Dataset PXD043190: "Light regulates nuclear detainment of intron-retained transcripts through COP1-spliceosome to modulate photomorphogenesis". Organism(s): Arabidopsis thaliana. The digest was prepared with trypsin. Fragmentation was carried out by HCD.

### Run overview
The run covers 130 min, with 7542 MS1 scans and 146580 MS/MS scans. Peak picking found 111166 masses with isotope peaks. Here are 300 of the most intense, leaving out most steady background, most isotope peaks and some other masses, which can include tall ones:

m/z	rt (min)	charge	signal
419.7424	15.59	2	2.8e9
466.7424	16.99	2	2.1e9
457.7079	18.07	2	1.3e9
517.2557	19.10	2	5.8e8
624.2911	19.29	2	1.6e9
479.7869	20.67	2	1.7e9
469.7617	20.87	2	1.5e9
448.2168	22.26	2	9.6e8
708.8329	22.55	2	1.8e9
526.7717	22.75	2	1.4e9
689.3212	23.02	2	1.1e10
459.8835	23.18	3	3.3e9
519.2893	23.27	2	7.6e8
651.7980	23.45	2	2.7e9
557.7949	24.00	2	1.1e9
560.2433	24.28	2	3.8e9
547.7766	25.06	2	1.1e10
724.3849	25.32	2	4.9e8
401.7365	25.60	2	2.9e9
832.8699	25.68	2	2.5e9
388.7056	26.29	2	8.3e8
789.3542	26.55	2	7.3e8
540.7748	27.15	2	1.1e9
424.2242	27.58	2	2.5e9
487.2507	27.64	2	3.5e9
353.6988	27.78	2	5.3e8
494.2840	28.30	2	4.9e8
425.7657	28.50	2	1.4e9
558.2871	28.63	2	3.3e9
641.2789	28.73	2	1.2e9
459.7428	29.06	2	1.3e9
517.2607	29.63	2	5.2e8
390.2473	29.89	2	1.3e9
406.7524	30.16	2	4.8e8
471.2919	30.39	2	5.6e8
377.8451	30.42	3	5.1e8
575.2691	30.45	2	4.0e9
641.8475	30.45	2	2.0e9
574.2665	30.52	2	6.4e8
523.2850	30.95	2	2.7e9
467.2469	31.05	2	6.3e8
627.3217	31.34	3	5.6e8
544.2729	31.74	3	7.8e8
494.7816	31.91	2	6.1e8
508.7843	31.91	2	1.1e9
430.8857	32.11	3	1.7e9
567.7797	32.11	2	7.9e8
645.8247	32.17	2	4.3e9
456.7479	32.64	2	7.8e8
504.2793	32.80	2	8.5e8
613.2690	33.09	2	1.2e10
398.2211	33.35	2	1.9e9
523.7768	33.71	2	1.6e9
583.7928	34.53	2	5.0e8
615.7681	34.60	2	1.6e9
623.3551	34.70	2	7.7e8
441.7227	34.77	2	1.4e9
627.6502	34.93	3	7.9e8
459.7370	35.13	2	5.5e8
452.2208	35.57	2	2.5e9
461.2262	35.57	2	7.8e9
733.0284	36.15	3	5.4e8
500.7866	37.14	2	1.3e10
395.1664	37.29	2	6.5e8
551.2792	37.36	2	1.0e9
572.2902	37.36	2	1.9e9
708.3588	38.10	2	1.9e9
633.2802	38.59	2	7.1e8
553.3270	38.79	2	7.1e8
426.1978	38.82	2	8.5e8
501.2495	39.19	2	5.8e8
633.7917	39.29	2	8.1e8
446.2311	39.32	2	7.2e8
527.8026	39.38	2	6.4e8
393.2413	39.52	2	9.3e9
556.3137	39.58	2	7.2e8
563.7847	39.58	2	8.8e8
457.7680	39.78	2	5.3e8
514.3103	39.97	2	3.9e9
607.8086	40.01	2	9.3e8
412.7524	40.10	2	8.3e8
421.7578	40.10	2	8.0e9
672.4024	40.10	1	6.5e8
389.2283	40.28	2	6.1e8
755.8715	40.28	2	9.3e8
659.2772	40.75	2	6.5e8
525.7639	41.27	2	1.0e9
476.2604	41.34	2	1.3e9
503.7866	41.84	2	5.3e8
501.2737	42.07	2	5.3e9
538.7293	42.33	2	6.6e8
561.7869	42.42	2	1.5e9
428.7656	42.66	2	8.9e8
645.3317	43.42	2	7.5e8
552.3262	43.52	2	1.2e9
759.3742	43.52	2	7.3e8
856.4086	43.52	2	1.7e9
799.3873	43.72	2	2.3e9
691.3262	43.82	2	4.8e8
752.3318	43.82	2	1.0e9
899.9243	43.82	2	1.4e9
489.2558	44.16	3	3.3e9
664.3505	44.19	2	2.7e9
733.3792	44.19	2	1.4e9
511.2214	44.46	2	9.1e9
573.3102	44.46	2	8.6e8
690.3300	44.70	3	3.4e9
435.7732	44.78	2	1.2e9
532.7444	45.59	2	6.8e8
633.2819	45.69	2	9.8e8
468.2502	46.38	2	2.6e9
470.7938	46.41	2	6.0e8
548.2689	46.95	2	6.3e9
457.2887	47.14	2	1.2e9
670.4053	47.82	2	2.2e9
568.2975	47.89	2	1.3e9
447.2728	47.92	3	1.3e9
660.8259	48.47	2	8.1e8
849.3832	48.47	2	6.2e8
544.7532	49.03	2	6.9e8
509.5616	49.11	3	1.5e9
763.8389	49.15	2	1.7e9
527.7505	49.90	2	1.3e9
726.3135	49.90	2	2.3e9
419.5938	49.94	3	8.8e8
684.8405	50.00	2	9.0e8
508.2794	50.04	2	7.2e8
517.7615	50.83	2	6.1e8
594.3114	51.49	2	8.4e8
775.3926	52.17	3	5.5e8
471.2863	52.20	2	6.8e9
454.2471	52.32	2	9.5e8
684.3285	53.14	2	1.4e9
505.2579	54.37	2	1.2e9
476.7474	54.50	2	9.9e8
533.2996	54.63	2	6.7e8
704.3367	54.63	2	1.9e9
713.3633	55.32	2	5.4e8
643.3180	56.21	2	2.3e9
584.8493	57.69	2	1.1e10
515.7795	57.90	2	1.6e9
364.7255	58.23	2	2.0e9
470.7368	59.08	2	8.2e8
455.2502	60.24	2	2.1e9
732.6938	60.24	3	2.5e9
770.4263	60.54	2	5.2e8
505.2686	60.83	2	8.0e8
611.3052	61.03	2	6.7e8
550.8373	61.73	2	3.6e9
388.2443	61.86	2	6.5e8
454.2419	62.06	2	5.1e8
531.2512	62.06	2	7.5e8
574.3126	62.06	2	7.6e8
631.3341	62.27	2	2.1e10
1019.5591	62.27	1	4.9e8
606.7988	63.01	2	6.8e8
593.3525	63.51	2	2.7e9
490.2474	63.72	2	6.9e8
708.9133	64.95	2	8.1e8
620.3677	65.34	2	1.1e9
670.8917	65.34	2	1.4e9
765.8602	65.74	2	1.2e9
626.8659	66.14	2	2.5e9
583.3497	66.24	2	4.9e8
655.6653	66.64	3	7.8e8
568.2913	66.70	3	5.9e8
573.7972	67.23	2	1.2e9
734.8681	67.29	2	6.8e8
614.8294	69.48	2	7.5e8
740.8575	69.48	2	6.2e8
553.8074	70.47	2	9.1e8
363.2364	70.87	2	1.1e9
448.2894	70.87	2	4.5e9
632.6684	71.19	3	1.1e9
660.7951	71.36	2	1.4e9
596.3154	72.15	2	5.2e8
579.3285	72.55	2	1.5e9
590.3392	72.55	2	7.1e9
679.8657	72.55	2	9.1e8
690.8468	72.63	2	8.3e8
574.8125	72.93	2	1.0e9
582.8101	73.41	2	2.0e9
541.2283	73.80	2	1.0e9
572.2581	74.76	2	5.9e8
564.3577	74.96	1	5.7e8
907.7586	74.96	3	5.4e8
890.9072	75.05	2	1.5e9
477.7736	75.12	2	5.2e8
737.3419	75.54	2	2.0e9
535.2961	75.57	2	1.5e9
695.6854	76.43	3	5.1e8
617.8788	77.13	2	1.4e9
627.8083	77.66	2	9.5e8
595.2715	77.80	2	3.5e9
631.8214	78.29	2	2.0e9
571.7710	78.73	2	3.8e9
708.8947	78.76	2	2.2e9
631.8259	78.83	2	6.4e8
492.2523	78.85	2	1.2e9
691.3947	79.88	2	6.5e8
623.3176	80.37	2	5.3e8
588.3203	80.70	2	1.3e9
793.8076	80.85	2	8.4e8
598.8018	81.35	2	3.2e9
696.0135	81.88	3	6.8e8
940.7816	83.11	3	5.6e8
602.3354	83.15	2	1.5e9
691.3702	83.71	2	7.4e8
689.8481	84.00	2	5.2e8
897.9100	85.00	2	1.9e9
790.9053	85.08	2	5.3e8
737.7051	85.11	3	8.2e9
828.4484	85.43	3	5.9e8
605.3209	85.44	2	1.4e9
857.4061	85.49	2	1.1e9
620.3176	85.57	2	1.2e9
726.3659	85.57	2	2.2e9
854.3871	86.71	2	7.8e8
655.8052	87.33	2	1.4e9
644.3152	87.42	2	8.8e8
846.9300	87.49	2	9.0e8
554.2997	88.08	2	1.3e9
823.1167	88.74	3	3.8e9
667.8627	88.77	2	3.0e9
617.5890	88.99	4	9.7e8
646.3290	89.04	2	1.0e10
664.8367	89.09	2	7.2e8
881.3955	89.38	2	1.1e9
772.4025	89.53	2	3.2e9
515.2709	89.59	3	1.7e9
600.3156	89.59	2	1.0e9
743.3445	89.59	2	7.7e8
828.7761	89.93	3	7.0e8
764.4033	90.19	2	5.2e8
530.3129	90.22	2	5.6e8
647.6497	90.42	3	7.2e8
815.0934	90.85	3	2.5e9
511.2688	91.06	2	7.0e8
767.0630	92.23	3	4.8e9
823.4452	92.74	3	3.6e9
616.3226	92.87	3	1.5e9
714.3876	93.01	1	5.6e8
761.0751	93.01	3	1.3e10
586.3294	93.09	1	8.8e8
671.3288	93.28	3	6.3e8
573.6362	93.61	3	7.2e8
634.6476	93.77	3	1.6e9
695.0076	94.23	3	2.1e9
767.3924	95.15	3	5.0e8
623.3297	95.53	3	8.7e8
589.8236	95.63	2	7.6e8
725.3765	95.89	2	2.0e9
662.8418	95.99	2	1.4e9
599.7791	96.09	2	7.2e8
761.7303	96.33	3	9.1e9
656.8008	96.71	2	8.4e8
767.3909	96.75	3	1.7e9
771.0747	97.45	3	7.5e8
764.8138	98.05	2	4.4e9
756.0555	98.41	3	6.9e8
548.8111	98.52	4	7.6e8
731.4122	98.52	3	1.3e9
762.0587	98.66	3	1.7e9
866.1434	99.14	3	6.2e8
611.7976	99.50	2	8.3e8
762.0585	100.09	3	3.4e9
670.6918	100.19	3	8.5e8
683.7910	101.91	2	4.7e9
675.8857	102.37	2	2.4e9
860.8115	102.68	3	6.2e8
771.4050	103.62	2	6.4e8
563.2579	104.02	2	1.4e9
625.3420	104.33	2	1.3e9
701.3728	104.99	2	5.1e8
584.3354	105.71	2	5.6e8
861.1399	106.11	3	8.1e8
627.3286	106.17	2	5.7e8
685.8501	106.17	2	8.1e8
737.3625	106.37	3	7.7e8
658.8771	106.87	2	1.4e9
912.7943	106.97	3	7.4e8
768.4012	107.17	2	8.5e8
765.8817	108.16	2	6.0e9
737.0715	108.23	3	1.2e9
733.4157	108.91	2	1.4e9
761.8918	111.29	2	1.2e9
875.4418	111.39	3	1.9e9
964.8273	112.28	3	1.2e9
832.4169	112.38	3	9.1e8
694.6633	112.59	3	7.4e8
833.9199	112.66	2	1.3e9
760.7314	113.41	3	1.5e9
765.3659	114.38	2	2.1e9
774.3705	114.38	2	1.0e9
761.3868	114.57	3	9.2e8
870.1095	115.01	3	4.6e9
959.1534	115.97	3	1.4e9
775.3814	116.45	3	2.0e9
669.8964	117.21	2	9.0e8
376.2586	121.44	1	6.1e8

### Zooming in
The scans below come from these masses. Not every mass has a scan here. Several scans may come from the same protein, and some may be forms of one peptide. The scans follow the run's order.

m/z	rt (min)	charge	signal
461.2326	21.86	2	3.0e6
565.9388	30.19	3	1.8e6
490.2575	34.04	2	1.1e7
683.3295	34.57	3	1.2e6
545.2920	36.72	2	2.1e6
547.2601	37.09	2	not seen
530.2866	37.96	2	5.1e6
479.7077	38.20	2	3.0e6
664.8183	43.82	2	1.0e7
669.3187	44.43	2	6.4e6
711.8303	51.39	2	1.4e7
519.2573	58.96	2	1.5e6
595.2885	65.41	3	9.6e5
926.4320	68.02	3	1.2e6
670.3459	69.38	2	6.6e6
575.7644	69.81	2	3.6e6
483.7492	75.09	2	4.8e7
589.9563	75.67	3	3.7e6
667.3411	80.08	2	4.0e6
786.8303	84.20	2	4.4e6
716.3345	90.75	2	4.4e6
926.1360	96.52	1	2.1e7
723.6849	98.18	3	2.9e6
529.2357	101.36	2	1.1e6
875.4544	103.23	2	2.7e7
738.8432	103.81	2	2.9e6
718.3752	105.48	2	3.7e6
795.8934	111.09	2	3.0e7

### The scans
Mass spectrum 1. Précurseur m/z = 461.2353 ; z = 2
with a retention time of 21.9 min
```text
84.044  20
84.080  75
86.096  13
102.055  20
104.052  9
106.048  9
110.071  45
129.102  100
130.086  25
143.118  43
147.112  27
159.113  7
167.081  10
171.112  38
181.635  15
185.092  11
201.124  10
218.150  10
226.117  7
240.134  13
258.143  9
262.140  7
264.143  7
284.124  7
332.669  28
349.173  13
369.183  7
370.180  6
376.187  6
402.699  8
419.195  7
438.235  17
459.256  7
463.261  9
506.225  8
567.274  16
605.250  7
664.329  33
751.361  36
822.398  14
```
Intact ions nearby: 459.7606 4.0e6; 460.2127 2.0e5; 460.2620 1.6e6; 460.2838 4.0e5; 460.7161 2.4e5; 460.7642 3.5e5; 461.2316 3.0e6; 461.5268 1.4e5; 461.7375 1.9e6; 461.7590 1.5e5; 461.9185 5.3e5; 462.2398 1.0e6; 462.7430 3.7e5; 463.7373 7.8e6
Best match: VASPEGYAK
Match probability: 99%
Not ruled out: nothing close
Peak annotations: 147.11 y1 +K, 218.15 y2 +A, 438.24 y4 +GY, 567.27 y5 +E, 664.33 y6 +P, 332.67 y6 2+, 751.36 y7 +S, 376.19 y7 2+, 822.40 y8 +A, 171.11 b2 +VA, 258.14 b3 +S, 129.10 y1-H2O, 130.09 y1-NH3, 201.12 y2-NH3, 402.70 y8-H2O 2+, 240.13 b3-H2O, 143.12 a2, 167.08 int. SP-H2O, 185.09 int. SP, 284.12 int. PEG, 84.04 Imm-E-H2O, 84.08 Imm-K-NH3, 102.06 Imm-E

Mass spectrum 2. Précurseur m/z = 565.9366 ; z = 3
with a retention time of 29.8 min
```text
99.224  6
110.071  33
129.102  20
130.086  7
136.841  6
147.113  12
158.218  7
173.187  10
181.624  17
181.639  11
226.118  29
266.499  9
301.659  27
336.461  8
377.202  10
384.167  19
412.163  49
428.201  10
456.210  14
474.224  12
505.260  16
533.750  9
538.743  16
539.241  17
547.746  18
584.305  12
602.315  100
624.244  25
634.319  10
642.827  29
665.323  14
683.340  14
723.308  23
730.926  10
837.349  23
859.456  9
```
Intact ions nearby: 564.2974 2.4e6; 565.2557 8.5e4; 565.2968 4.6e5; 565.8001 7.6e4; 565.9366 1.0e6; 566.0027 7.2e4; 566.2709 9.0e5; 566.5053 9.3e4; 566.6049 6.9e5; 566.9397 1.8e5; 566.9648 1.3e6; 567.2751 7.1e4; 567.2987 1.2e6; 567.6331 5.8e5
Best match: [-17.0265]-QYHPDVNKEPGATEK
Match probability: 99%
Not ruled out: nothing close
Peak annotations: 147.11 y1 +K, 377.20 y3 +TE, 505.26 y5 +GA, 602.32 y6 +P, 301.66 y6 2+, 859.46 y8 +KE, 642.83 y12 2+, 412.16 b3 +[-17.0265]-QYH, 624.24 b5 +PD, 723.31 b6 +V, 837.35 b7 +N, 547.75 b9 2+ +KE, 129.10 y1-H2O, 130.09 y1-NH3, 584.31 y6-H2O, 634.32 y12-NH3 2+, 474.22 b8-H2O 2+, 538.74 b9-H2O 2+, 539.24 b9-NH3 2+, 384.17 a3, 226.12 int. PGA, 456.21 int. PGATE, 683.34 int. PDVNKE, 110.07 Imm-H

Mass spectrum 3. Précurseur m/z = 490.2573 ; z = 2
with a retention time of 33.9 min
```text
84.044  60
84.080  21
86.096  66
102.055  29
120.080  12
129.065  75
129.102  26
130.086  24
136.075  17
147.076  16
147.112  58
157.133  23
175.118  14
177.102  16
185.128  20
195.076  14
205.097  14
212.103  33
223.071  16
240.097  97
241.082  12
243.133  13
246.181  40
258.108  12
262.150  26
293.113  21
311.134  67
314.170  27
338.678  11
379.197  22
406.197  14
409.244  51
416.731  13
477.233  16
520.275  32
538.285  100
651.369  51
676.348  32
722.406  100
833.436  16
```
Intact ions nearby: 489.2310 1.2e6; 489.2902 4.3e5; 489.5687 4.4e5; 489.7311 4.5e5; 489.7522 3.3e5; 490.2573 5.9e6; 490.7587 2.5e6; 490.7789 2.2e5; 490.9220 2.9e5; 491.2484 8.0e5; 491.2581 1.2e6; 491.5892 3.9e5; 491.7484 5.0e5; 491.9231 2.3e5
Best match: EQAIEYVK
Match probability: 99%
Not ruled out: nothing close
Peak annotations: 147.11 y1 +K, 246.18 y2 +V, 409.24 y3 +Y, 538.29 y4 +E, 651.37 y5 +I, 722.41 y6 +A, 258.11 b2 +EQ, 129.10 y1-H2O, 130.09 y1-NH3, 520.28 y4-H2O, 833.44 y7-NH3, 416.73 y7-H2O 2+, 240.10 b2-H2O, 241.08 b2-NH3, 311.13 b3-H2O, 102.06 a1, 157.13 int. AI-CO, 185.13 int. AI, 243.13 int. IE, 293.11 int. EY, 314.17 int. AIE, 406.20 int. IEY, 477.23 int. AIEY, 84.04 Imm-E-H2O, 84.08 Imm-K-NH3, 86.10 Imm-L/I, 136.08 Imm-Y

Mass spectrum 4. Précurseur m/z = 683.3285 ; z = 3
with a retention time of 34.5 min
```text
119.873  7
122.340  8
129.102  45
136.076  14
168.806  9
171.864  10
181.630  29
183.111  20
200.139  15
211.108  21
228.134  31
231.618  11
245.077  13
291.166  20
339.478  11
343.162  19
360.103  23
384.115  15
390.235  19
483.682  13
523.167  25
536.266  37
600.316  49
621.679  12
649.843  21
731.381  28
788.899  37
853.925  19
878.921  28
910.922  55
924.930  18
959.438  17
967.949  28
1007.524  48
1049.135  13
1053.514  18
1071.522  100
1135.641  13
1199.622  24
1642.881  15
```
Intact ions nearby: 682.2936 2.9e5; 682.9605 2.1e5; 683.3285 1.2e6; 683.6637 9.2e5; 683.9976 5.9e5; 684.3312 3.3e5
Best match: LNDEDYVKPAM[+15.9949]QTHVGSK
Match probability: 99%
Not ruled out: nothing close
Peak annotations: 291.17 y3 +GSK, 390.24 y4 +V, 1071.52 y10, 536.27 y10 2+, 1199.62 y11 +K, 600.32 y11 2+, 649.84 y12 2+ +V, 731.38 y13 2+ +Y, 788.90 y14 2+ +D, 910.92 y16 2+ +DE, 967.95 y17 2+ +N, 228.13 b2 +LN, 343.16 b3 +D, 129.10 y1-H2O, 1007.52 y10-CH4SO, 1053.51 y10-H2O, 211.11 b2-NH3, 200.14 a2, 245.08 int. DE, 360.10 int. DED, 523.17 int. DEDY, 136.08 Imm-Y

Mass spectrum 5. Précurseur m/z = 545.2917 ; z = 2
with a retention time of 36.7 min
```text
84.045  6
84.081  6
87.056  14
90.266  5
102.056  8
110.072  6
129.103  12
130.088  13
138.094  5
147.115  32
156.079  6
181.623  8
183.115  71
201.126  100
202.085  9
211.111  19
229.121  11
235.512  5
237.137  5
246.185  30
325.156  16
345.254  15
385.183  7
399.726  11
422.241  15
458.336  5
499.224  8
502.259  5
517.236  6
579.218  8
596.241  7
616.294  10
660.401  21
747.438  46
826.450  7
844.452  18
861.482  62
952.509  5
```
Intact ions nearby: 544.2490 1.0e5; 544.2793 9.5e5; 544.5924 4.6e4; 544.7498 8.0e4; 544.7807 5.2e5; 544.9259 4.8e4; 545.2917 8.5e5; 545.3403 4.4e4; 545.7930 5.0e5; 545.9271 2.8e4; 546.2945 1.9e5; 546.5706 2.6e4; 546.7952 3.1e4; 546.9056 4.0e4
Best match: EVNSDSLVVK
Match probability: 99%
Not ruled out: nothing close
Peak annotations: 147.12 y1 +K, 246.19 y2 +V, 345.25 y3 +V, 458.34 y4 +L, 660.40 y6 +DS, 747.44 y7 +S, 861.48 y8 +N, 229.12 b2 +EV, 129.10 y1-H2O, 130.09 y1-NH3, 844.45 y8-NH3, 422.24 y8-H2O 2+, 211.11 b2-H2O, 325.16 b3-H2O, 102.06 a1, 201.13 a2, 202.09 int. NS, 84.05 Imm-E-H2O, 84.08 Imm-K-NH3, 87.06 Imm-N

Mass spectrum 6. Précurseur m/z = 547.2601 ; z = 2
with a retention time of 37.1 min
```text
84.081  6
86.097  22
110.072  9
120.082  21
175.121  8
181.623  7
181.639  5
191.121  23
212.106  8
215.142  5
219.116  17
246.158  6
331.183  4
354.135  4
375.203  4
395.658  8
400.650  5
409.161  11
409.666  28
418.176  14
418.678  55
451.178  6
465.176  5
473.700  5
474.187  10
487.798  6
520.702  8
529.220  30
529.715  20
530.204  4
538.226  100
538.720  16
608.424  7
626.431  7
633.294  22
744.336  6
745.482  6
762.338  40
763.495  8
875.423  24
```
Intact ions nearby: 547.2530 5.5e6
Best match: AFIEEEEAR
Match probability: 99%
Not ruled out: nothing close
Peak annotations: 175.12 y1 +R, 246.16 y2 +A, 375.20 y3 +E, 633.29 y5 +EE, 762.34 y6 +E, 875.42 y7 +I, 219.12 b2 +AF, 191.12 a2, 86.10 Imm-L/I, 120.08 Imm-F

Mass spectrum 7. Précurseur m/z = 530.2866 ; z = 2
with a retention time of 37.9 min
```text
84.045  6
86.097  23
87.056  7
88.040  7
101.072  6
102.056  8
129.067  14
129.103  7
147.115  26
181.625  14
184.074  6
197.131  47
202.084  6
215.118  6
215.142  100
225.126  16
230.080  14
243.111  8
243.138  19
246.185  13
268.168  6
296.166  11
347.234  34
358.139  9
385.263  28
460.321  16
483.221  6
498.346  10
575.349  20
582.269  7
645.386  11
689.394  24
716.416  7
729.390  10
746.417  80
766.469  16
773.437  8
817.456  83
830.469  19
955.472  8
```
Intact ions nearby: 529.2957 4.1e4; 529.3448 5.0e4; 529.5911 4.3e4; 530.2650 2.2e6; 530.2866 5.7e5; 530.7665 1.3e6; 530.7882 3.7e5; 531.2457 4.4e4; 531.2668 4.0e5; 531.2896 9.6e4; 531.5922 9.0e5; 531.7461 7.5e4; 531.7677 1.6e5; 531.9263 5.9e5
Best match: ELAGNDITVK
Match probability: 99%
Not ruled out: nothing close
Peak annotations: 147.12 y1 +K, 246.19 y2 +V, 347.23 y3 +T, 460.32 y4 +I, 575.35 y5 +D, 689.39 y6 +N, 746.42 y7 +G, 817.46 y8 +A, 243.14 b2 +EL, 129.10 y1-H2O, 729.39 y7-NH3, 225.13 b2-H2O, 296.17 b3-H2O, 102.06 a1, 215.14 a2, 101.07 int. AG-CO, 129.07 int. AG, 202.08 int. ND-CO, 230.08 int. ND, 243.11 int. AGN, 358.14 int. AGND, 84.05 Imm-E-H2O, 86.10 Imm-L/I, 87.06 Imm-N, 88.04 Imm-D

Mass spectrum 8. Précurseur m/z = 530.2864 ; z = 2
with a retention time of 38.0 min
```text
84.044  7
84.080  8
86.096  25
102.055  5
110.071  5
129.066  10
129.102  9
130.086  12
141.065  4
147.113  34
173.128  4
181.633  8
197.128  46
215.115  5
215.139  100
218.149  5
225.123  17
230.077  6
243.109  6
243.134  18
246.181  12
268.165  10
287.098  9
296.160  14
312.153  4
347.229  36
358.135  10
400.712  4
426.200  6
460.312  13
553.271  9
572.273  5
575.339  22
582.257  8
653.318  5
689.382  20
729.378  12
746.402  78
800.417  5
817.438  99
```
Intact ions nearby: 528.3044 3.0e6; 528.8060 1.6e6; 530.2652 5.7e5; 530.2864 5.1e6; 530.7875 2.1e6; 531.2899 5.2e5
Same precursor as scan 7 and at about the same time. Shared peaks include that scan's y1, y2, y3, y4, y5, y6, y7 and y8.
Best match: ELAGNDITVK
Match probability: 99%
Not ruled out: nothing close
Peak annotations: 147.11 y1 +K, 246.18 y2 +V, 347.23 y3 +T, 460.31 y4 +I, 575.34 y5 +D, 689.38 y6 +N, 746.40 y7 +G, 817.44 y8 +A, 243.13 b2 +EL, 129.10 y1-H2O, 130.09 y1-NH3, 729.38 y7-NH3, 800.42 y8-NH3, 400.71 y8-NH3 2+, 225.12 b2-H2O, 296.16 b3-H2O, 102.06 a1, 215.14 a2, 129.07 int. AG, 230.08 int. ND, 243.11 int. AGN, 287.10 int. GND, 358.14 int. AGND, 84.04 Imm-E-H2O, 84.08 Imm-K-NH3, 86.10 Imm-L/I

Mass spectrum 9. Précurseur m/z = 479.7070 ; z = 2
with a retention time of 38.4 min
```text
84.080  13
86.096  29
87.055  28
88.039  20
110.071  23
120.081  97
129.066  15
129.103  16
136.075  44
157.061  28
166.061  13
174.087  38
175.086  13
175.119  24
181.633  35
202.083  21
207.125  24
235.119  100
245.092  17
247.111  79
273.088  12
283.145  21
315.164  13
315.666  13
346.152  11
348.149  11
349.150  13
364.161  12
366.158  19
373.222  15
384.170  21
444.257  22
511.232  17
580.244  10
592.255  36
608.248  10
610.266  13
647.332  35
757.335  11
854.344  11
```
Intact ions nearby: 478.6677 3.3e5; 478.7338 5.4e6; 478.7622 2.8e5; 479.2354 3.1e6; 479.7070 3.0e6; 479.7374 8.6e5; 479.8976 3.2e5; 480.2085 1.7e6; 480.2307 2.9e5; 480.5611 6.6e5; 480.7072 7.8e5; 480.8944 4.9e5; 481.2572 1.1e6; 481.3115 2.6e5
Best match: NSFEPHPM
Match probability: 90%
Not ruled out: nothing close
Peak annotations: 247.11 y2 +PM, 384.17 y3 +H, 610.27 y5 +EP, 757.34 y6 +F, 202.08 b2 +NS, 349.15 b3 +F, 366.16 y3-H2O, 592.26 y5-H2O, 87.06 a1, 174.09 a2, 346.15 int. EPH-H2O, 364.16 int. EPH, 511.23 int. FEPH, 110.07 Imm-H, 120.08 Imm-F

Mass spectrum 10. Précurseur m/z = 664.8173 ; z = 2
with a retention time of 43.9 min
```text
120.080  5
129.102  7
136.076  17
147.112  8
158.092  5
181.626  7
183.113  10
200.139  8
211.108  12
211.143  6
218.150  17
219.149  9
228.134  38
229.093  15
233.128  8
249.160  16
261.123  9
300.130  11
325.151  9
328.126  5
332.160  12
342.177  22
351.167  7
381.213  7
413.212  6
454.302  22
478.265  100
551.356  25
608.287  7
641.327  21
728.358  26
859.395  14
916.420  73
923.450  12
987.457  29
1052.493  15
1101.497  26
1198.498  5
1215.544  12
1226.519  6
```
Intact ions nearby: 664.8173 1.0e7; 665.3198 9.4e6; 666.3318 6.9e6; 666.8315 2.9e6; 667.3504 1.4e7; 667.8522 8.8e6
Best match: INNAGMSYPYAK
Match probability: 99%
Not ruled out: nothing close
Peak annotations: 147.11 y1 +K, 218.15 y2 +A, 381.21 y3 +Y, 478.27 y4 +P, 641.33 y5 +Y, 728.36 y6 +S, 859.40 y7 +M, 916.42 y8 +G, 987.46 y9 +A, 1101.50 y10 +N, 1215.54 y11 +N, 228.13 b2 +IN, 342.18 b3 +N, 413.21 b4 +A, 129.10 y1-H2O, 211.11 b2-NH3, 325.15 b3-NH3, 200.14 a2, 229.09 int. NN, 233.13 int. YP-CO, 261.12 int. YP, 300.13 int. NNA, 332.16 int. PYA, 136.08 Imm-Y

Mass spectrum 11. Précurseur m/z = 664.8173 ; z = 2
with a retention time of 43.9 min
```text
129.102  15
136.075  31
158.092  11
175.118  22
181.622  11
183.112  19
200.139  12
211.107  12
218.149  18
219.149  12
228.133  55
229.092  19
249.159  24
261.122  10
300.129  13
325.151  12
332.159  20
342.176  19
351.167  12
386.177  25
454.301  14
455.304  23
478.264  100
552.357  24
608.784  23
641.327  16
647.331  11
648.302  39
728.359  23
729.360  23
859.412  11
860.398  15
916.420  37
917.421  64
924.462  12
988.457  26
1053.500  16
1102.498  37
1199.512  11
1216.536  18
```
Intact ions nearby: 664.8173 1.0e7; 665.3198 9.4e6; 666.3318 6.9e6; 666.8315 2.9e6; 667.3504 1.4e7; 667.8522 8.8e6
Same precursor as scan 10 and at about the same time. The peaks in common include scan 10's b2, b3, y2, y4, y5, y6 and y8.
Best match: INNAGMSYPYAK
Match probability: 99%
Not ruled out: nothing close
Peak annotations: 218.15 y2 +AK, 478.26 y4 +PY, 641.33 y5 +Y, 728.36 y6 +S, 916.42 y8 +GM, 228.13 b2 +IN, 342.18 b3 +N, 129.10 y1-H2O, 211.11 b2-NH3, 325.15 b3-NH3, 200.14 a2, 300.13 int. NNA, 332.16 int. PYA, 136.08 Imm-Y

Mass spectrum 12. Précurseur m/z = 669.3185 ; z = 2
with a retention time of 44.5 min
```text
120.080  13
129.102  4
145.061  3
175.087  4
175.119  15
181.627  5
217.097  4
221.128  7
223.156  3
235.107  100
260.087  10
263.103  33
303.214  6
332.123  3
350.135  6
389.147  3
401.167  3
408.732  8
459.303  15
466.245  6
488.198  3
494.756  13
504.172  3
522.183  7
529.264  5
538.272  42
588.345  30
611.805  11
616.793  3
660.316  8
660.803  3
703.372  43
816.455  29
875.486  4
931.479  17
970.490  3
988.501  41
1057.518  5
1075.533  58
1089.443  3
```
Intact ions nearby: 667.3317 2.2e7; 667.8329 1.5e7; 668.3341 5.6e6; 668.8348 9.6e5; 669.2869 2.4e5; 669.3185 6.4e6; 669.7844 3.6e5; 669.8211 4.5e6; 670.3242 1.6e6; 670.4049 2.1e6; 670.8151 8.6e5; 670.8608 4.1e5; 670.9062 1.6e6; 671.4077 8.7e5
Best match: DFSGDIDEGVKR
Match probability: 99%
Not ruled out: nothing close
Peak annotations: 175.12 y1 +R, 303.21 y2 +K, 459.30 y4 +GV, 588.35 y5 +E, 703.37 y6 +D, 816.46 y7 +I, 408.73 y7 2+, 931.48 y8 +D, 466.25 y8 2+, 988.50 y9 +G, 494.76 y9 2+, 1075.53 y10 +S, 538.27 y10 2+, 611.81 y11 2+ +F, 263.10 b2 +DF, 350.14 b3 +S, 522.18 b5 +GD, 970.49 y9-H2O, 1057.52 y10-H2O, 529.26 y10-H2O 2+, 332.12 b3-H2O, 389.15 b4-H2O, 504.17 b5-H2O, 235.11 a2, 660.32 prec-H2O 2+, 660.80 prec-NH3 2+, 145.06 int. SG, 260.09 int. SGD, 401.17 int. GDID, 120.08 Imm-F

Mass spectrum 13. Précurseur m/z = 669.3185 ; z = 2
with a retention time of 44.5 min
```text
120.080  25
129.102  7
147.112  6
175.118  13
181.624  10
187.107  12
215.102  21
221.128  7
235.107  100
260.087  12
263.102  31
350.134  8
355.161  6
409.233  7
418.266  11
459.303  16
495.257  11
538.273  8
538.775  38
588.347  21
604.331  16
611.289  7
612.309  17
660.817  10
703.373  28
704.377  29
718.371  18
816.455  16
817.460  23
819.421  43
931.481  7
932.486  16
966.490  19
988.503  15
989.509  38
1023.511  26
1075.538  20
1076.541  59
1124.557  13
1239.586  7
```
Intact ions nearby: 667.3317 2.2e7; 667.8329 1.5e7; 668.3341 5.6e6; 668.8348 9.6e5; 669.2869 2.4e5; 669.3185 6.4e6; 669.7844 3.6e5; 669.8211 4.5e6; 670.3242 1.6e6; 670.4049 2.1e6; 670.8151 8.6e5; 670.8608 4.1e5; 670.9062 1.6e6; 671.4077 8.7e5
Same precursor as scan 12 and at about the same time. Shared peaks include that scan's y4, y5, y6, y7, y8, y9, y10 and y10 2+.
Best match: DFSGDIDEGVKR
Match probability: 99%
Not ruled out: nothing close
Peak annotations: 175.12 y1 +R, 459.30 y4 +GVK, 588.35 y5 +E, 703.37 y6 +D, 816.46 y7 +I, 931.48 y8 +D, 988.50 y9 +G, 1075.54 y10 +S, 538.27 y10 2+, 263.10 b2 +DF, 350.13 b3 +S, 235.11 a2, 260.09 int. SGD, 120.08 Imm-F

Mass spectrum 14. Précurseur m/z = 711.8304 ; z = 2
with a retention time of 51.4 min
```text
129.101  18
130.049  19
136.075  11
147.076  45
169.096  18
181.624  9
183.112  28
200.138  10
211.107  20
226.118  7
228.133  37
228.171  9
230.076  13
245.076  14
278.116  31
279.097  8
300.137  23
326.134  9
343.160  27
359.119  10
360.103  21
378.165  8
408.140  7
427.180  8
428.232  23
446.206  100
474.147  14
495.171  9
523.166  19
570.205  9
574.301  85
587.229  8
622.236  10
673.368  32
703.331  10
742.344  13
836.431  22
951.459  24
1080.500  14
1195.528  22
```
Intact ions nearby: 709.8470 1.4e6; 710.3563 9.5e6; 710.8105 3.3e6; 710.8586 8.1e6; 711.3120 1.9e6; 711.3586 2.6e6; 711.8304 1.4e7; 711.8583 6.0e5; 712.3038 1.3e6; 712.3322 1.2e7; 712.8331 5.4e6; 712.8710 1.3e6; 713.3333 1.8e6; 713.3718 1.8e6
Relative to scan 4, this peptide measures about 625.32 Da lighter. Shared peaks include that scan's b2 and b3. Shifted by that mass: scan 4's y10 to 446.21 (y4 here), y11 to 574.30 (y5 here).
Best match: LNDEDYVKPAMQ
Match probability: 99%
Not ruled out: nothing close
Peak annotations: 147.08 y1 +Q, 278.12 y2 +M, 446.21 y4 +PA, 574.30 y5 +K, 673.37 y6 +V, 836.43 y7 +Y, 951.46 y8 +D, 1080.50 y9 +E, 1195.53 y10 +D, 228.13 b2 +LN, 343.16 b3 +D, 587.23 b5 +ED, 130.05 y1-NH3, 211.11 b2-NH3, 326.13 b3-NH3, 570.21 b5-NH3, 200.14 a2, 169.10 int. PA, 228.17 int. VK, 230.08 int. ND, 245.08 int. DE, 279.10 int. DY, 300.14 int. PAM, 359.12 int. NDE, 360.10 int. DED, 378.17 int. DYV, 408.14 int. EDY, 428.23 int. KPAM, 474.15 int. NDED, 523.17 int. DEDY, 136.08 Imm-Y

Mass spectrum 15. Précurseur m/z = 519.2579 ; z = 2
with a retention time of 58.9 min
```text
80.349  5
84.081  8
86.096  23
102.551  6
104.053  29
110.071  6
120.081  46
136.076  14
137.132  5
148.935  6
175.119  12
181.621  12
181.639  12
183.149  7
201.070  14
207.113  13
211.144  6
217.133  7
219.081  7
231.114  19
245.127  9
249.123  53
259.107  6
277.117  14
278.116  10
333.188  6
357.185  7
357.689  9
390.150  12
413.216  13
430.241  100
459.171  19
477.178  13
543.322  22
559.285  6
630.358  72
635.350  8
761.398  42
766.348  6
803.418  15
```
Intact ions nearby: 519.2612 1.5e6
Best match: EFMSLPASR
Match probability: 99%
Not ruled out: nothing close
Peak annotations: 175.12 y1 +R, 333.19 y3 +AS, 430.24 y4 +P, 543.32 y5 +L, 630.36 y6 +S, 761.40 y7 +M, 277.12 b2 +EF, 245.13 y2-NH3, 413.22 y4-NH3, 207.11 y4-NH3 2+, 259.11 b2-H2O, 390.15 b3-H2O, 477.18 b4-H2O, 249.12 a2, 183.15 int. LP-CO, 201.07 int. MS-H2O, 211.14 int. LP, 219.08 int. MS, 86.10 Imm-L/I, 104.05 Imm-M, 120.08 Imm-F

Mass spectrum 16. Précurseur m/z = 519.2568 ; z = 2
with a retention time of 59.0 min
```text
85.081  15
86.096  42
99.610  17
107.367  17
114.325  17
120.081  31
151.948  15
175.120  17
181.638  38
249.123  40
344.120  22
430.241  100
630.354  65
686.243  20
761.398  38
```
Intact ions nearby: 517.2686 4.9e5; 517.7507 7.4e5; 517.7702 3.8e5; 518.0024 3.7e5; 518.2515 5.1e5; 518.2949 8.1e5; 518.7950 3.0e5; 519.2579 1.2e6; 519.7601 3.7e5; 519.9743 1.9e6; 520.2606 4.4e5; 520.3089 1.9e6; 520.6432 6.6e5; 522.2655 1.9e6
The same precursor as scan 15 and at about the same time. Shared peaks include that scan's y1, y4, y6 and y7.
Best match: EFMSLPASR
Match probability: 98%
Not ruled out: nothing close
Peak annotations: 175.12 y1 +R, 430.24 y4 +PAS, 630.35 y6 +SL, 761.40 y7 +M, 249.12 a2, 86.10 Imm-L/I, 120.08 Imm-F

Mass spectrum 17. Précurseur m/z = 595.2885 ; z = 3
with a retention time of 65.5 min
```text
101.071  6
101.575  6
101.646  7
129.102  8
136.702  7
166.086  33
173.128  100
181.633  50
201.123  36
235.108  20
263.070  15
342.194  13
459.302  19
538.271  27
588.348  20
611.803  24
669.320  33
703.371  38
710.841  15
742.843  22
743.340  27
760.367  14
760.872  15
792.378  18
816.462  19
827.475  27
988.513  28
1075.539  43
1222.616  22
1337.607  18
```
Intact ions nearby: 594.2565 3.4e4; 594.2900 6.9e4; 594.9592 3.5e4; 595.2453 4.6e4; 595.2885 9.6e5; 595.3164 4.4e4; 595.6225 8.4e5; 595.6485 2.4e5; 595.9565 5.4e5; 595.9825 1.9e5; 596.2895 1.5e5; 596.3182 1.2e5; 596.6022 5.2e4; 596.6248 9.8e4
Compared with scan 12, this peptide measures about 446.22 Da heavier. The peaks in common include scan 12's y4, y5, y6, y7, y9, y10, y10 2+ and y11 2+.
Best match: TVVM[+15.9949]DFSGDIDEGVKR
Match probability: 99%
Not ruled out: nothing close
Peak annotations: 459.30 y4, 588.35 y5 +E, 703.37 y6 +D, 816.46 y7 +I, 988.51 y9 +GD, 1075.54 y10 +S, 538.27 y10 2+, 1222.62 y11 +F, 611.80 y11 2+, 1337.61 y12 +D, 669.32 y12 2+, 742.84 y13 2+ +M[+15.9949], 792.38 y14 2+ +V, 201.12 b2 +TV, 710.84 y13-CH4SO 2+, 173.13 a2, 235.11 int. FS, 263.07 int. M[+15.9949]D, 743.34 y13 2+ M+1

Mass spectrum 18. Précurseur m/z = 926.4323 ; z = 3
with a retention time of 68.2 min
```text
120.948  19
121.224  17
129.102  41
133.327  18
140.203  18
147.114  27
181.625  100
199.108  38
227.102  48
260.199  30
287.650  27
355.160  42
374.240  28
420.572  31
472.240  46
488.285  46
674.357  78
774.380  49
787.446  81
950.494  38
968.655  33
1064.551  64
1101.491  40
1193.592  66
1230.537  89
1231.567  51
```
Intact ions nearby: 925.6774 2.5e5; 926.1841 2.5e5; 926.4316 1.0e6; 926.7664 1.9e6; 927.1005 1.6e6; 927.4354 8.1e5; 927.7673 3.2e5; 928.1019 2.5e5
Best match: KDEVKEENEEPEQENYLWNNIK
Match probability: 99%
Not ruled out: nothing close
Peak annotations: 147.11 y1 +K, 260.20 y2 +I, 374.24 y3 +N, 488.29 y4 +N, 674.36 y5 +W, 787.45 y6 +L, 950.49 y7 +Y, 1064.55 y8 +N, 1193.59 y9 +E, 774.38 y12 2+ +PEQ, 472.24 b4, 1101.49 b9, 1230.54 b10 +E, 129.10 y1-H2O, 227.10 b2-NH3, 355.16 b3-H2O

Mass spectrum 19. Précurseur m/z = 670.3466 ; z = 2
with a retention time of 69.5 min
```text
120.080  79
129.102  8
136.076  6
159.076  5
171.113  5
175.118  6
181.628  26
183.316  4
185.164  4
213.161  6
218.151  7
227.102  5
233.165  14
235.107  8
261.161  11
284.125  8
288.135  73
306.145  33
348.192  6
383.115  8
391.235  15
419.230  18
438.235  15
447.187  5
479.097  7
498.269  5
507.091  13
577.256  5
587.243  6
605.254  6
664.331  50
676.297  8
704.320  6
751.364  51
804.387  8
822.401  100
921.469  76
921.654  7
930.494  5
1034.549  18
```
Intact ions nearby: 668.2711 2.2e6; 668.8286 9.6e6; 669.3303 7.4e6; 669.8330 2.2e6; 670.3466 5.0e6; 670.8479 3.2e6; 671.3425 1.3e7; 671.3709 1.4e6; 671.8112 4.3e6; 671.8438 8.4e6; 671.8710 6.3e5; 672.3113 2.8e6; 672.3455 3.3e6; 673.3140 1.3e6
Compared with scan 1, this peptide measures about 418.22 Da heavier. Shared peaks include scan 1's y2, y4, y6, y7 and y8.
Best match: ASFLVASPEGYAK
Match probability: 99%
Not ruled out: nothing close
Peak annotations: 218.15 y2 +AK, 438.24 y4 +GY, 664.33 y6 +PE, 751.36 y7 +S, 822.40 y8 +A, 921.47 y9 +V, 1034.55 y10 +L, 159.08 b2 +AS, 306.15 b3 +F, 419.23 b4 +L, 129.10 y1-H2O, 804.39 y8-H2O, 288.14 b3-H2O, 391.24 a4, 171.11 int. VA, 185.16 int. LV-CO, 213.16 int. LV, 227.10 int. PE, 233.17 int. FL-CO, 235.11 int. SF, 261.16 int. FL, 284.13 int. PEG, 348.19 int. SFL, 447.19 int. PEGY, 120.08 Imm-F, 136.08 Imm-Y

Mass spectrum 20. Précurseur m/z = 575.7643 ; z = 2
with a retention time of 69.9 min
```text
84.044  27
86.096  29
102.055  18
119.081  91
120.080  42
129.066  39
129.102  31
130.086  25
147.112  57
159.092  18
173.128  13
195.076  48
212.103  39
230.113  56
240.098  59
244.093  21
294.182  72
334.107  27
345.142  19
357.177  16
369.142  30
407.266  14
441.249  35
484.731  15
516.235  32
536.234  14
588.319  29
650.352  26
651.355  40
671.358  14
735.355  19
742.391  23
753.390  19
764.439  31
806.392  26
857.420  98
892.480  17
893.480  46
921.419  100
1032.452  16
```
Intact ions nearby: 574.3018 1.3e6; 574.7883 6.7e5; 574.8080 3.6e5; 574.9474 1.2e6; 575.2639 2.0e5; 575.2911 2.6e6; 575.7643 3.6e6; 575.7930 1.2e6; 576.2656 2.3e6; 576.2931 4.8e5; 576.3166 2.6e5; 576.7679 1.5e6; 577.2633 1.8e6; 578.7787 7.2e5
Best match: TQDAM[+15.9949]FFFK
Match probability: 99%
Not ruled out: nothing close
Peak annotations: 147.11 y1 +K, 294.18 y2 +F, 441.25 y3 +F, 588.32 y4 +F, 735.36 y5 +M[+15.9949], 806.39 y6 +A, 921.42 y7 +D, 230.11 b2 +TQ, 345.14 b3 +D, 129.10 y1-H2O, 130.09 y1-NH3, 671.36 y5-CH4SO, 742.39 y6-CH4SO, 857.42 y7-CH4SO, 1032.45 y8-NH3, 516.24 y8-H2O 2+, 212.10 b2-H2O, 244.09 int. QD, 334.11 int. DAM[+15.9949], 84.04 Imm-Q-NH3, 120.08 Imm-F

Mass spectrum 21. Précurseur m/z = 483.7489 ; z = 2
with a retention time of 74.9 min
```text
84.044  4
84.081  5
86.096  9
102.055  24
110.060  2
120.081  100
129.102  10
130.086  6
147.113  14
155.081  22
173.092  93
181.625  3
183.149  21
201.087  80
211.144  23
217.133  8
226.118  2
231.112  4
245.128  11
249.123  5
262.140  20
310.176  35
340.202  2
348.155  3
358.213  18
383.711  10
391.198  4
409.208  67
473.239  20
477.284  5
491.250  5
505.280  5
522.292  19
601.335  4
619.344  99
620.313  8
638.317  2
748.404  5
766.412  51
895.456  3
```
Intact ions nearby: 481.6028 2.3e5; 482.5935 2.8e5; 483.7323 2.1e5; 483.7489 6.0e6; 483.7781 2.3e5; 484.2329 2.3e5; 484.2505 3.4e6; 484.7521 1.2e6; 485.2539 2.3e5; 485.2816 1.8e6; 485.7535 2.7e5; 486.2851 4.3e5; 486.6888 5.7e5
Best match: AEFPIFDK
Match probability: 99%
Not ruled out: nothing close
Peak annotations: 147.11 y1 +K, 262.14 y2 +D, 409.21 y3 +F, 522.29 y4 +I, 619.34 y5 +P, 310.18 y5 2+, 766.41 y6 +F, 383.71 y6 2+, 895.46 y7 +E, 201.09 b2 +AE, 348.16 b3 +F, 129.10 y1-H2O, 130.09 y1-NH3, 391.20 y3-H2O, 601.34 y5-H2O, 748.40 y6-H2O, 173.09 a2, 183.15 int. PI-CO, 211.14 int. PI, 217.13 int. FP-CO, 245.13 int. FP, 358.21 int. FPI, 473.24 int. PIFD, 505.28 int. FPIF, 84.04 Imm-E-H2O, 84.08 Imm-K-NH3, 86.10 Imm-L/I, 102.06 Imm-E, 120.08 Imm-F

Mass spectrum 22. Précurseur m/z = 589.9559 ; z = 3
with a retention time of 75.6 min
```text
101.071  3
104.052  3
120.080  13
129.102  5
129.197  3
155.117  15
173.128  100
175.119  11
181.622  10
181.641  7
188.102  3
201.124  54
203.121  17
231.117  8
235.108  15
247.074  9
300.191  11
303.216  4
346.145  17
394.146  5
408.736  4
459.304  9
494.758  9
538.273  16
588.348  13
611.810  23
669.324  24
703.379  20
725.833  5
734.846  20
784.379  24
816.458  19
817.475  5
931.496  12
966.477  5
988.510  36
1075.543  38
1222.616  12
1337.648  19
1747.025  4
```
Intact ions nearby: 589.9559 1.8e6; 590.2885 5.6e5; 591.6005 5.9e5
Compared with scan 17, this peptide measures about 16.00 Da lighter. Shared peaks include scan 17's y6, y7, y9, y10, y10 2+, y11, y11 2+ and y12 2+. Shifted by that mass, divided by the ion's charge: that scan's y13 2+ to 734.85, y14 2+ to 784.38.
Best match: TVVMDFSGDIDEGVKR
Match probability: 99%
Not ruled out: nothing close
Peak annotations: 175.12 y1 +R, 303.22 y2 +K, 459.30 y4 +GV, 588.35 y5 +E, 703.38 y6 +D, 816.46 y7 +I, 408.74 y7 2+, 931.50 y8 +D, 988.51 y9 +G, 494.76 y9 2+, 1075.54 y10 +S, 538.27 y10 2+, 1222.62 y11 +F, 611.81 y11 2+, 1337.65 y12 +D, 669.32 y12 2+, 734.85 y13 2+ +M, 784.38 y14 2+ +V, 201.12 b2 +TV, 300.19 b3 +V, 725.83 y13-H2O 2+, 173.13 a2, 203.12 int. VM-CO, 231.12 int. VM, 235.11 int. FS, 247.07 int. MD, 346.15 int. VMD, 394.15 int. MDF, 104.05 Imm-M, 120.08 Imm-F

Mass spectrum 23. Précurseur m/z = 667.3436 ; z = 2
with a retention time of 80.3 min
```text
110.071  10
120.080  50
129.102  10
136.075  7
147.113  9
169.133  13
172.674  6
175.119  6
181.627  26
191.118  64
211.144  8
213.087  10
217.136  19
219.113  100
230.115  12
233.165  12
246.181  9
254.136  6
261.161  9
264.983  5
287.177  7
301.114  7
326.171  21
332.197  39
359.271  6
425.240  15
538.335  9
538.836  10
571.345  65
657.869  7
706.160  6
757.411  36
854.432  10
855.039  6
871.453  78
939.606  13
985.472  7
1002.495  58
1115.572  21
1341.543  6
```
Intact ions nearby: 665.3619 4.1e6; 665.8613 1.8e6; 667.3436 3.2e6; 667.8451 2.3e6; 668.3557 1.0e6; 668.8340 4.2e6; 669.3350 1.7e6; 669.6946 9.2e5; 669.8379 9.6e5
Best match: AFLMNGEPDIVK
Match probability: 99%
Not ruled out: nothing close
Peak annotations: 147.11 y1 +K, 246.18 y2 +V, 571.35 y5 +PDI, 757.41 y7 +GE, 871.45 y8 +N, 1002.50 y9 +M, 1115.57 y10 +L, 219.11 b2 +AF, 332.20 b3 +L, 129.10 y1-H2O, 854.43 y8-NH3, 985.47 y9-NH3, 191.12 a2, 213.09 int. PD, 233.17 int. FL-CO, 261.16 int. FL, 301.11 int. NGE, 326.17 int. PDI, 425.24 int. PDIV, 120.08 Imm-F

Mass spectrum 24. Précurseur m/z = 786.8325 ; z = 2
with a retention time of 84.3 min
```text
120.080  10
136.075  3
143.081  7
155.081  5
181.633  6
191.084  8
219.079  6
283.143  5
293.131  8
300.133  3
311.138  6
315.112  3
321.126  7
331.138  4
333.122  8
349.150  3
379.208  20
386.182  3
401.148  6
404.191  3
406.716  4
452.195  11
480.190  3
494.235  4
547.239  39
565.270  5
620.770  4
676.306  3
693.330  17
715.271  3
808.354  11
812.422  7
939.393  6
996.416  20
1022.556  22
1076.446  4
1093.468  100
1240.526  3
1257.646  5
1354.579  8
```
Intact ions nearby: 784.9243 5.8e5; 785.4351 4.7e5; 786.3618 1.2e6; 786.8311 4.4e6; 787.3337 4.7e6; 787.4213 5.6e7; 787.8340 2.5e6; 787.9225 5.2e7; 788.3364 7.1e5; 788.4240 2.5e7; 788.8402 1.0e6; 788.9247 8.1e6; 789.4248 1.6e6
Best match: SMGGFPGMDQADFGR
Match probability: 99%
Not ruled out: nothing close
Peak annotations: 379.21 y3 +FGR, 494.24 y4 +D, 565.27 y5 +A, 693.33 y6 +Q, 808.35 y7 +D, 939.39 y8 +M, 996.42 y9 +G, 1093.47 y10 +P, 547.24 y10 2+, 1240.53 y11 +F, 620.77 y11 2+, 1354.58 y13 +GG, 219.08 b2 +SM, 333.12 b4 +GG, 480.19 b5 +F, 676.31 y6-NH3, 1076.45 y10-NH3, 315.11 b4-H2O, 191.08 a2, 452.20 a5, 155.08 int. PG, 401.15 int. PGMD, 120.08 Imm-F

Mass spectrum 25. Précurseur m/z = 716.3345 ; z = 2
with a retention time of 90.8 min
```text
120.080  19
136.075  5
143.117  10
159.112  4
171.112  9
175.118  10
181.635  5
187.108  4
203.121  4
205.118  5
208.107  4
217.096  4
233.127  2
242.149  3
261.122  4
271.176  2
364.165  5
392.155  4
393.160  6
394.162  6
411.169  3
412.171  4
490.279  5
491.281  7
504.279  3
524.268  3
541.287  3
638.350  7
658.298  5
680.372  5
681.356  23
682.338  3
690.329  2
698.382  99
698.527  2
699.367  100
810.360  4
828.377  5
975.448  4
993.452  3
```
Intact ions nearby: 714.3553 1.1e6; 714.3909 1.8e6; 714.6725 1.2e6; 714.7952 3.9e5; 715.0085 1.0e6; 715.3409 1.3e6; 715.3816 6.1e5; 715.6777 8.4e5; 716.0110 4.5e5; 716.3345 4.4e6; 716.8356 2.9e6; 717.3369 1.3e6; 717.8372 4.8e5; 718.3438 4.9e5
Best match: AVATEADSTFFSVS
Match probability: 85%
Not ruled out: something else, 15%
Peak annotations: 205.12 y2 +VS, 171.11 b2 +AV, 242.15 b3 +A, 658.30 b7, 993.45 b10 +STF, 187.11 y2-H2O, 828.38 b9-H2O, 975.45 b10-H2O, 143.12 a2, 120.08 Imm-F

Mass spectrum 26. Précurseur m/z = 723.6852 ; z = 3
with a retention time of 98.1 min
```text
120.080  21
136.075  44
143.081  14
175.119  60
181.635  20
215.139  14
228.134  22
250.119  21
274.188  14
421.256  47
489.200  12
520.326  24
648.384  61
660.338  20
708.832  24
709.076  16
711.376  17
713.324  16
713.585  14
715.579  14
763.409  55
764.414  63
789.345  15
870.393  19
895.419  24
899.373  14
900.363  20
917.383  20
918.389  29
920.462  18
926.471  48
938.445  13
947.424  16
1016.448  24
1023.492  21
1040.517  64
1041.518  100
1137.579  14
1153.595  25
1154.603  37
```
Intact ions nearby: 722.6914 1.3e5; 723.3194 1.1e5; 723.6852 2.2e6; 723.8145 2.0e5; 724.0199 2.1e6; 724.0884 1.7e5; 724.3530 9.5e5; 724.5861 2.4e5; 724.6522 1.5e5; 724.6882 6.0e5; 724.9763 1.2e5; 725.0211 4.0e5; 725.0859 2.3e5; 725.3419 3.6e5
Best match: AAVDNTTDEVLNYDQVFVR
Match probability: 99%
Not ruled out: nothing close
Peak annotations: 175.12 y1 +R, 274.19 y2 +V, 421.26 y3 +F, 520.33 y4 +V, 648.38 y5 +Q, 763.41 y6 +D, 926.47 y7 +Y, 1040.52 y8 +N, 1153.60 y9 +L, 143.08 b2 +AA, 917.38 b9, 1016.45 b10 +V, 1023.49 y8-NH3, 899.37 b9-H2O, 900.36 b9-NH3, 228.13 int. LN, 120.08 Imm-F, 136.08 Imm-Y

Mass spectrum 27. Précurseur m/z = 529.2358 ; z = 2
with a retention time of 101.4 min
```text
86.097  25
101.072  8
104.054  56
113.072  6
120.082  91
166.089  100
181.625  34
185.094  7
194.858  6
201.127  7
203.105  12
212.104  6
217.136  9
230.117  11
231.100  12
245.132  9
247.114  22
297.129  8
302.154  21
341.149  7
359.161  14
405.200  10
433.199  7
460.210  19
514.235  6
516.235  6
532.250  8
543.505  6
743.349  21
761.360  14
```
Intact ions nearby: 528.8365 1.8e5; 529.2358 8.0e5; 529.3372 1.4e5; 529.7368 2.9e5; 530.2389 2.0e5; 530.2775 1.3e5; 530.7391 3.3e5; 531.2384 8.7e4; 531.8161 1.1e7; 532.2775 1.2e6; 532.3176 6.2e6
Best match: TEQTPFGMF
Match probability: 99%
Not ruled out: nothing close
Peak annotations: 166.09 y1 +F, 297.13 y2 +M, 231.10 b2 +TE, 359.16 b3 +Q, 460.21 b4 +T, 761.36 b7 +PFG, 341.15 b3-H2O, 743.35 b7-H2O, 203.11 a2, 212.10 int. QT-H2O, 217.14 int. PF-CO, 230.12 int. QT, 245.13 int. PF, 302.15 int. PFG, 433.20 int. PFGM, 101.07 Imm-Q, 104.05 Imm-M, 120.08 Imm-F

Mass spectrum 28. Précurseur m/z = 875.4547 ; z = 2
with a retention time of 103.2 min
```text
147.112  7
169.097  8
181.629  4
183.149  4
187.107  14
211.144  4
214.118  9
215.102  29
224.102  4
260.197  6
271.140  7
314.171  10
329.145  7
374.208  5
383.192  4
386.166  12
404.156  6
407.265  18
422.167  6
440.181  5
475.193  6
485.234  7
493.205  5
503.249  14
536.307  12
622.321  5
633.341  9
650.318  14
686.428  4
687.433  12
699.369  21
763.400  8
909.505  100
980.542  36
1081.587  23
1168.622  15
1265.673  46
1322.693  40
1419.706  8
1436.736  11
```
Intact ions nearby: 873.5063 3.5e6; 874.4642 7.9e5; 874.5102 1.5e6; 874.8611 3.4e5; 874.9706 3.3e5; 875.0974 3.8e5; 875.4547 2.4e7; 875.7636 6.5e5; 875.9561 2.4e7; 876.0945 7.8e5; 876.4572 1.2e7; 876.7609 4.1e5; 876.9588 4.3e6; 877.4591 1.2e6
Best match: VDVNGPSTAPIYEFLK
Match probability: 99%
Not ruled out: nothing close
Peak annotations: 147.11 y1 +K, 260.20 y2 +L, 407.27 y3 +F, 536.31 y4 +E, 699.37 y5 +Y, 909.51 y7 +PI, 980.54 y8 +A, 1081.59 y9 +T, 1168.62 y10 +S, 1265.67 y11 +P, 633.34 y11 2+, 1322.69 y12 +G, 1436.74 y13 +N, 215.10 b2 +VD, 314.17 b3 +V, 485.23 b5 +NG, 1419.71 y13-NH3, 187.11 a2, 169.10 int. AP, 183.15 int. PI-CO, 211.14 int. PI, 214.12 int. VN, 271.14 int. VNG, 329.15 int. DVN, 374.21 int. PIY, 386.17 int. DVNG, 422.17 int. YEF-H2O, 440.18 int. YEF, 503.25 int. PIYE, 650.32 int. PIYEF, 763.40 int. PIYEFL

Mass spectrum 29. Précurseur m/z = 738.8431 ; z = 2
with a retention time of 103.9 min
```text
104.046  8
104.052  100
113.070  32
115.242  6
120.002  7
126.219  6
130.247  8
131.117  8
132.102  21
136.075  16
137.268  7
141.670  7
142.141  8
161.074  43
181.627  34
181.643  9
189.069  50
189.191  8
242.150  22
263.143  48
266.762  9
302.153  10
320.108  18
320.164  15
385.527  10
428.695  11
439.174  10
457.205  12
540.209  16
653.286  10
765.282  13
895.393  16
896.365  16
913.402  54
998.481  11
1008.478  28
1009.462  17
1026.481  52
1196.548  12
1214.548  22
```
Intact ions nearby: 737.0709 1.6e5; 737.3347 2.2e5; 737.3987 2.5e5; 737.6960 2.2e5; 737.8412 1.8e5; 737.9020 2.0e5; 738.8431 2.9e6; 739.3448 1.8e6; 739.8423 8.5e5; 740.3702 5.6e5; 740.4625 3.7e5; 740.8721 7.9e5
Best match: LQAGNGEEGGLMGML
Match probability: 80%
Not ruled out: QLAGNGEEGGLMGML, 5%
Peak annotations (first sequence): 132.10 y1 +L, 263.14 y2 +M, 320.16 y3 +G, 242.15 b2 +LQ, 913.40 b10, 1026.48 b11 +L, 1214.55 b13 +MG, 302.15 y3-H2O, 653.29 b7-NH3, 895.39 b10-H2O, 1008.48 b11-H2O, 1009.46 b11-NH3, 1196.55 b13-H2O, 161.07 int. MG-CO, 189.07 int. MG, 320.11 int. MGM, 104.05 Imm-M

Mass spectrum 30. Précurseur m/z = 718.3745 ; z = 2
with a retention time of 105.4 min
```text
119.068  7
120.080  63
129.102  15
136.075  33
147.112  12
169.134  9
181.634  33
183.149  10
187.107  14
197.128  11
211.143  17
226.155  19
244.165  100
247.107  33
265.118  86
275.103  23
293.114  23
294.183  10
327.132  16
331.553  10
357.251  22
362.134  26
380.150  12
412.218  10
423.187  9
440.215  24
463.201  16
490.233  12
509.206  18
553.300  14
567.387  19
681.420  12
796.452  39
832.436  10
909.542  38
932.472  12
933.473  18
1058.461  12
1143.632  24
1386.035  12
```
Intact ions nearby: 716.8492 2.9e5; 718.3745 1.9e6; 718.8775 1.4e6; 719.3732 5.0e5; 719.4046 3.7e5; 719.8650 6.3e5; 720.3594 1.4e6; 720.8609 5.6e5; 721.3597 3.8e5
Best match: EYSFLDNPLLPK
Match probability: 99%
Not ruled out: nothing close
Peak annotations: 147.11 y1 +K, 244.17 y2 +P, 357.25 y3 +L, 567.39 y5 +PL, 681.42 y6 +N, 796.45 y7 +D, 909.54 y8 +L, 1143.63 y10 +SF, 293.11 b2 +EY, 380.15 b3 +S, 129.10 y1-H2O, 226.16 y2-H2O, 275.10 b2-H2O, 362.13 b3-H2O, 509.21 b4-H2O, 265.12 a2, 183.15 int. PL-CO, 211.14 int. PL, 327.13 int. DNP, 440.22 int. LDNP, 490.23 int. FLDN, 120.08 Imm-F, 136.08 Imm-Y

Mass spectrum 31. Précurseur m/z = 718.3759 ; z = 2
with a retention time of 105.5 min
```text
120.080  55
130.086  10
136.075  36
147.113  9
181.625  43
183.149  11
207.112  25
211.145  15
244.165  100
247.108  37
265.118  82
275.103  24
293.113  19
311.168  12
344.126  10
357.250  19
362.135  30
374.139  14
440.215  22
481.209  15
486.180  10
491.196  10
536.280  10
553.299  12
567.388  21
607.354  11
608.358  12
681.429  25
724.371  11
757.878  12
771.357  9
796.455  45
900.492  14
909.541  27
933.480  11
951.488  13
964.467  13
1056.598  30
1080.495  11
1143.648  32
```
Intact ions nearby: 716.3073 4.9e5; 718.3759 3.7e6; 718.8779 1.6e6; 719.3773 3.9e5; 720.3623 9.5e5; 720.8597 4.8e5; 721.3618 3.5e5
The same precursor as scan 30 and at about the same time. Recurring here: scan 30's y1, y2, y3, y5, y6, y7, y8 and y10.
Best match: EYSFLDNPLLPK
Match probability: 99%
Not ruled out: nothing close
Peak annotations: 147.11 y1 +K, 244.17 y2 +P, 357.25 y3 +L, 567.39 y5 +PL, 681.43 y6 +N, 796.46 y7 +D, 909.54 y8 +L, 1143.65 y10 +SF, 293.11 b2 +EY, 130.09 y1-NH3, 275.10 b2-H2O, 362.14 b3-H2O, 265.12 a2, 183.15 int. PL-CO, 211.15 int. PL, 440.22 int. LDNP, 120.08 Imm-F, 136.08 Imm-Y

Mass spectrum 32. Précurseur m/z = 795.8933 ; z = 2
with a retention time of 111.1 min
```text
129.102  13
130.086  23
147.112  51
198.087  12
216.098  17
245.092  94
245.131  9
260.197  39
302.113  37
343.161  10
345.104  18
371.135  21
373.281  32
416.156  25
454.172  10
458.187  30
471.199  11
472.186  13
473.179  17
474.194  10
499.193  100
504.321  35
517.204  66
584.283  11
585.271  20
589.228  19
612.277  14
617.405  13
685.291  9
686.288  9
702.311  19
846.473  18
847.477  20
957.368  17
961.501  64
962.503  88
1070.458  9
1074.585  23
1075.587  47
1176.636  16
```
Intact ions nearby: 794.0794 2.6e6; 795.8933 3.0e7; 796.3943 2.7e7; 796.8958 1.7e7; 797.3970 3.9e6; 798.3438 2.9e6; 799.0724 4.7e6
Best match: unknown

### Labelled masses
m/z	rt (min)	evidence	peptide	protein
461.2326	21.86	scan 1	VASPEGYAK	KCR1
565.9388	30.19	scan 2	[-17.0265]-QYHPDVNKEPGATEK	Uncharacterized protein (A0A654EVN8)
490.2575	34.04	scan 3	EQAIEYVK	SKD1
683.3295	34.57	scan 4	LNDEDYVKPAM[+15.9949]QTHVGSK	AMC4
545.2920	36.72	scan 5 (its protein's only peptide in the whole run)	EVNSDSLVVK	ISPD (rests on one peptide)
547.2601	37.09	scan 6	AFIEEEEAR	RANGAP1
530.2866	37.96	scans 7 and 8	ELAGNDITVK	RANGAP1
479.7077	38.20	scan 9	NSFEPHPM	CINV1 (or a close relative)
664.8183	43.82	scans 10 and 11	INNAGMSYPYAK	KCR1
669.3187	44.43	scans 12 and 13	DFSGDIDEGVKR	KCR1
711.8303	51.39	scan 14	LNDEDYVKPAMQ	AMC4
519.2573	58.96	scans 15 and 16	EFMSLPASR	ECA2
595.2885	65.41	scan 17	TVVM[+15.9949]DFSGDIDEGVKR	KCR1
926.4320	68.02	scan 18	KDEVKEENEEPEQENYLWNNIK	Uncharacterized protein (A0A654EVN8)
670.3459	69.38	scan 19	ASFLVASPEGYAK	KCR1
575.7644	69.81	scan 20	TQDAM[+15.9949]FFFK	SKD1
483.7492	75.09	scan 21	AEFPIFDK	GPX1 (or a close relative)
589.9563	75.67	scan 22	TVVMDFSGDIDEGVKR	KCR1
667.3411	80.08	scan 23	AFLMNGEPDIVK	CINV1 (or a close relative)
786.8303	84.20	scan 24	SMGGFPGMDQADFGR	Uncharacterized protein (A0A654EVN8)
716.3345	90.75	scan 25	AVATEADSTFFSVS	SKD1
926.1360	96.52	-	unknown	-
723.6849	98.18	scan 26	AAVDNTTDEVLNYDQVFVR	CINV1
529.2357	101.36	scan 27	TEQTPFGMF	Uncharacterized protein (A0A654EVN8)
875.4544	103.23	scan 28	VDVNGPSTAPIYEFLK	GPX1
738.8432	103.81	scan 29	LQAGNGEEGGLMGML (uncertain)	AMC4, if the peptide is right
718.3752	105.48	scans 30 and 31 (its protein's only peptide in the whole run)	EYSFLDNPLLPK	XEG113 (rests on one peptide)
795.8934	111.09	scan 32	unknown	-

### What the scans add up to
- Scans 1, 10, 11, 12, 13, 17, 19 and 22: 5 peptides of Very-long-chain 3-oxoacyl-CoA reductase 1 (KCR1, Q8L9C4). These scans cover residues 106-121, 135-146 and 249-261 of its 318 residues.
- Scans 2, 18, 24 and 27: 4 peptides of Uncharacterized protein (At1g80030, A0A654EVN8). These scans cover residues 101-115, 169-183, 251-259 and 461-482 of its 500 residues.
- Scans 3, 20 and 25: 3 peptides of Protein SUPPRESSOR OF K(+) TRANSPORT GROWTH DEFECT 1 (SKD1, Q9ZNT0). These scans cover residues 7-14, 184-197 and 354-362 of its 435 residues.
- Scans 4 and 14: 2 peptides of Metacaspase-4 (AMC4, O64517). These scans cover residues 303-320 of its 418 residues. Scan 29 may belong here too.
- Scans 6, 7 and 8: 2 peptides of RAN GTPase-activating protein 1 (RANGAP1, Q9LE82). These scans cover residues 128-136 and 384-393 of its 535 residues.
- Scans 9, 23 and 26: 3 peptides of Alkaline/neutral invertase CINV1 (CINV1, Q9LQF2). These scans cover residues 77-84, 108-126 and 134-145 of its 551 residues. 2 of the peptides could also come from a close relative.
- Scans 21 and 28: 2 peptides of Phospholipid hydroperoxide glutathione peroxidase 1, chloroplastic (GPX1, P52032). These scans cover residues 164-187 of its 236 residues. 1 of the peptides could also come from a close relative.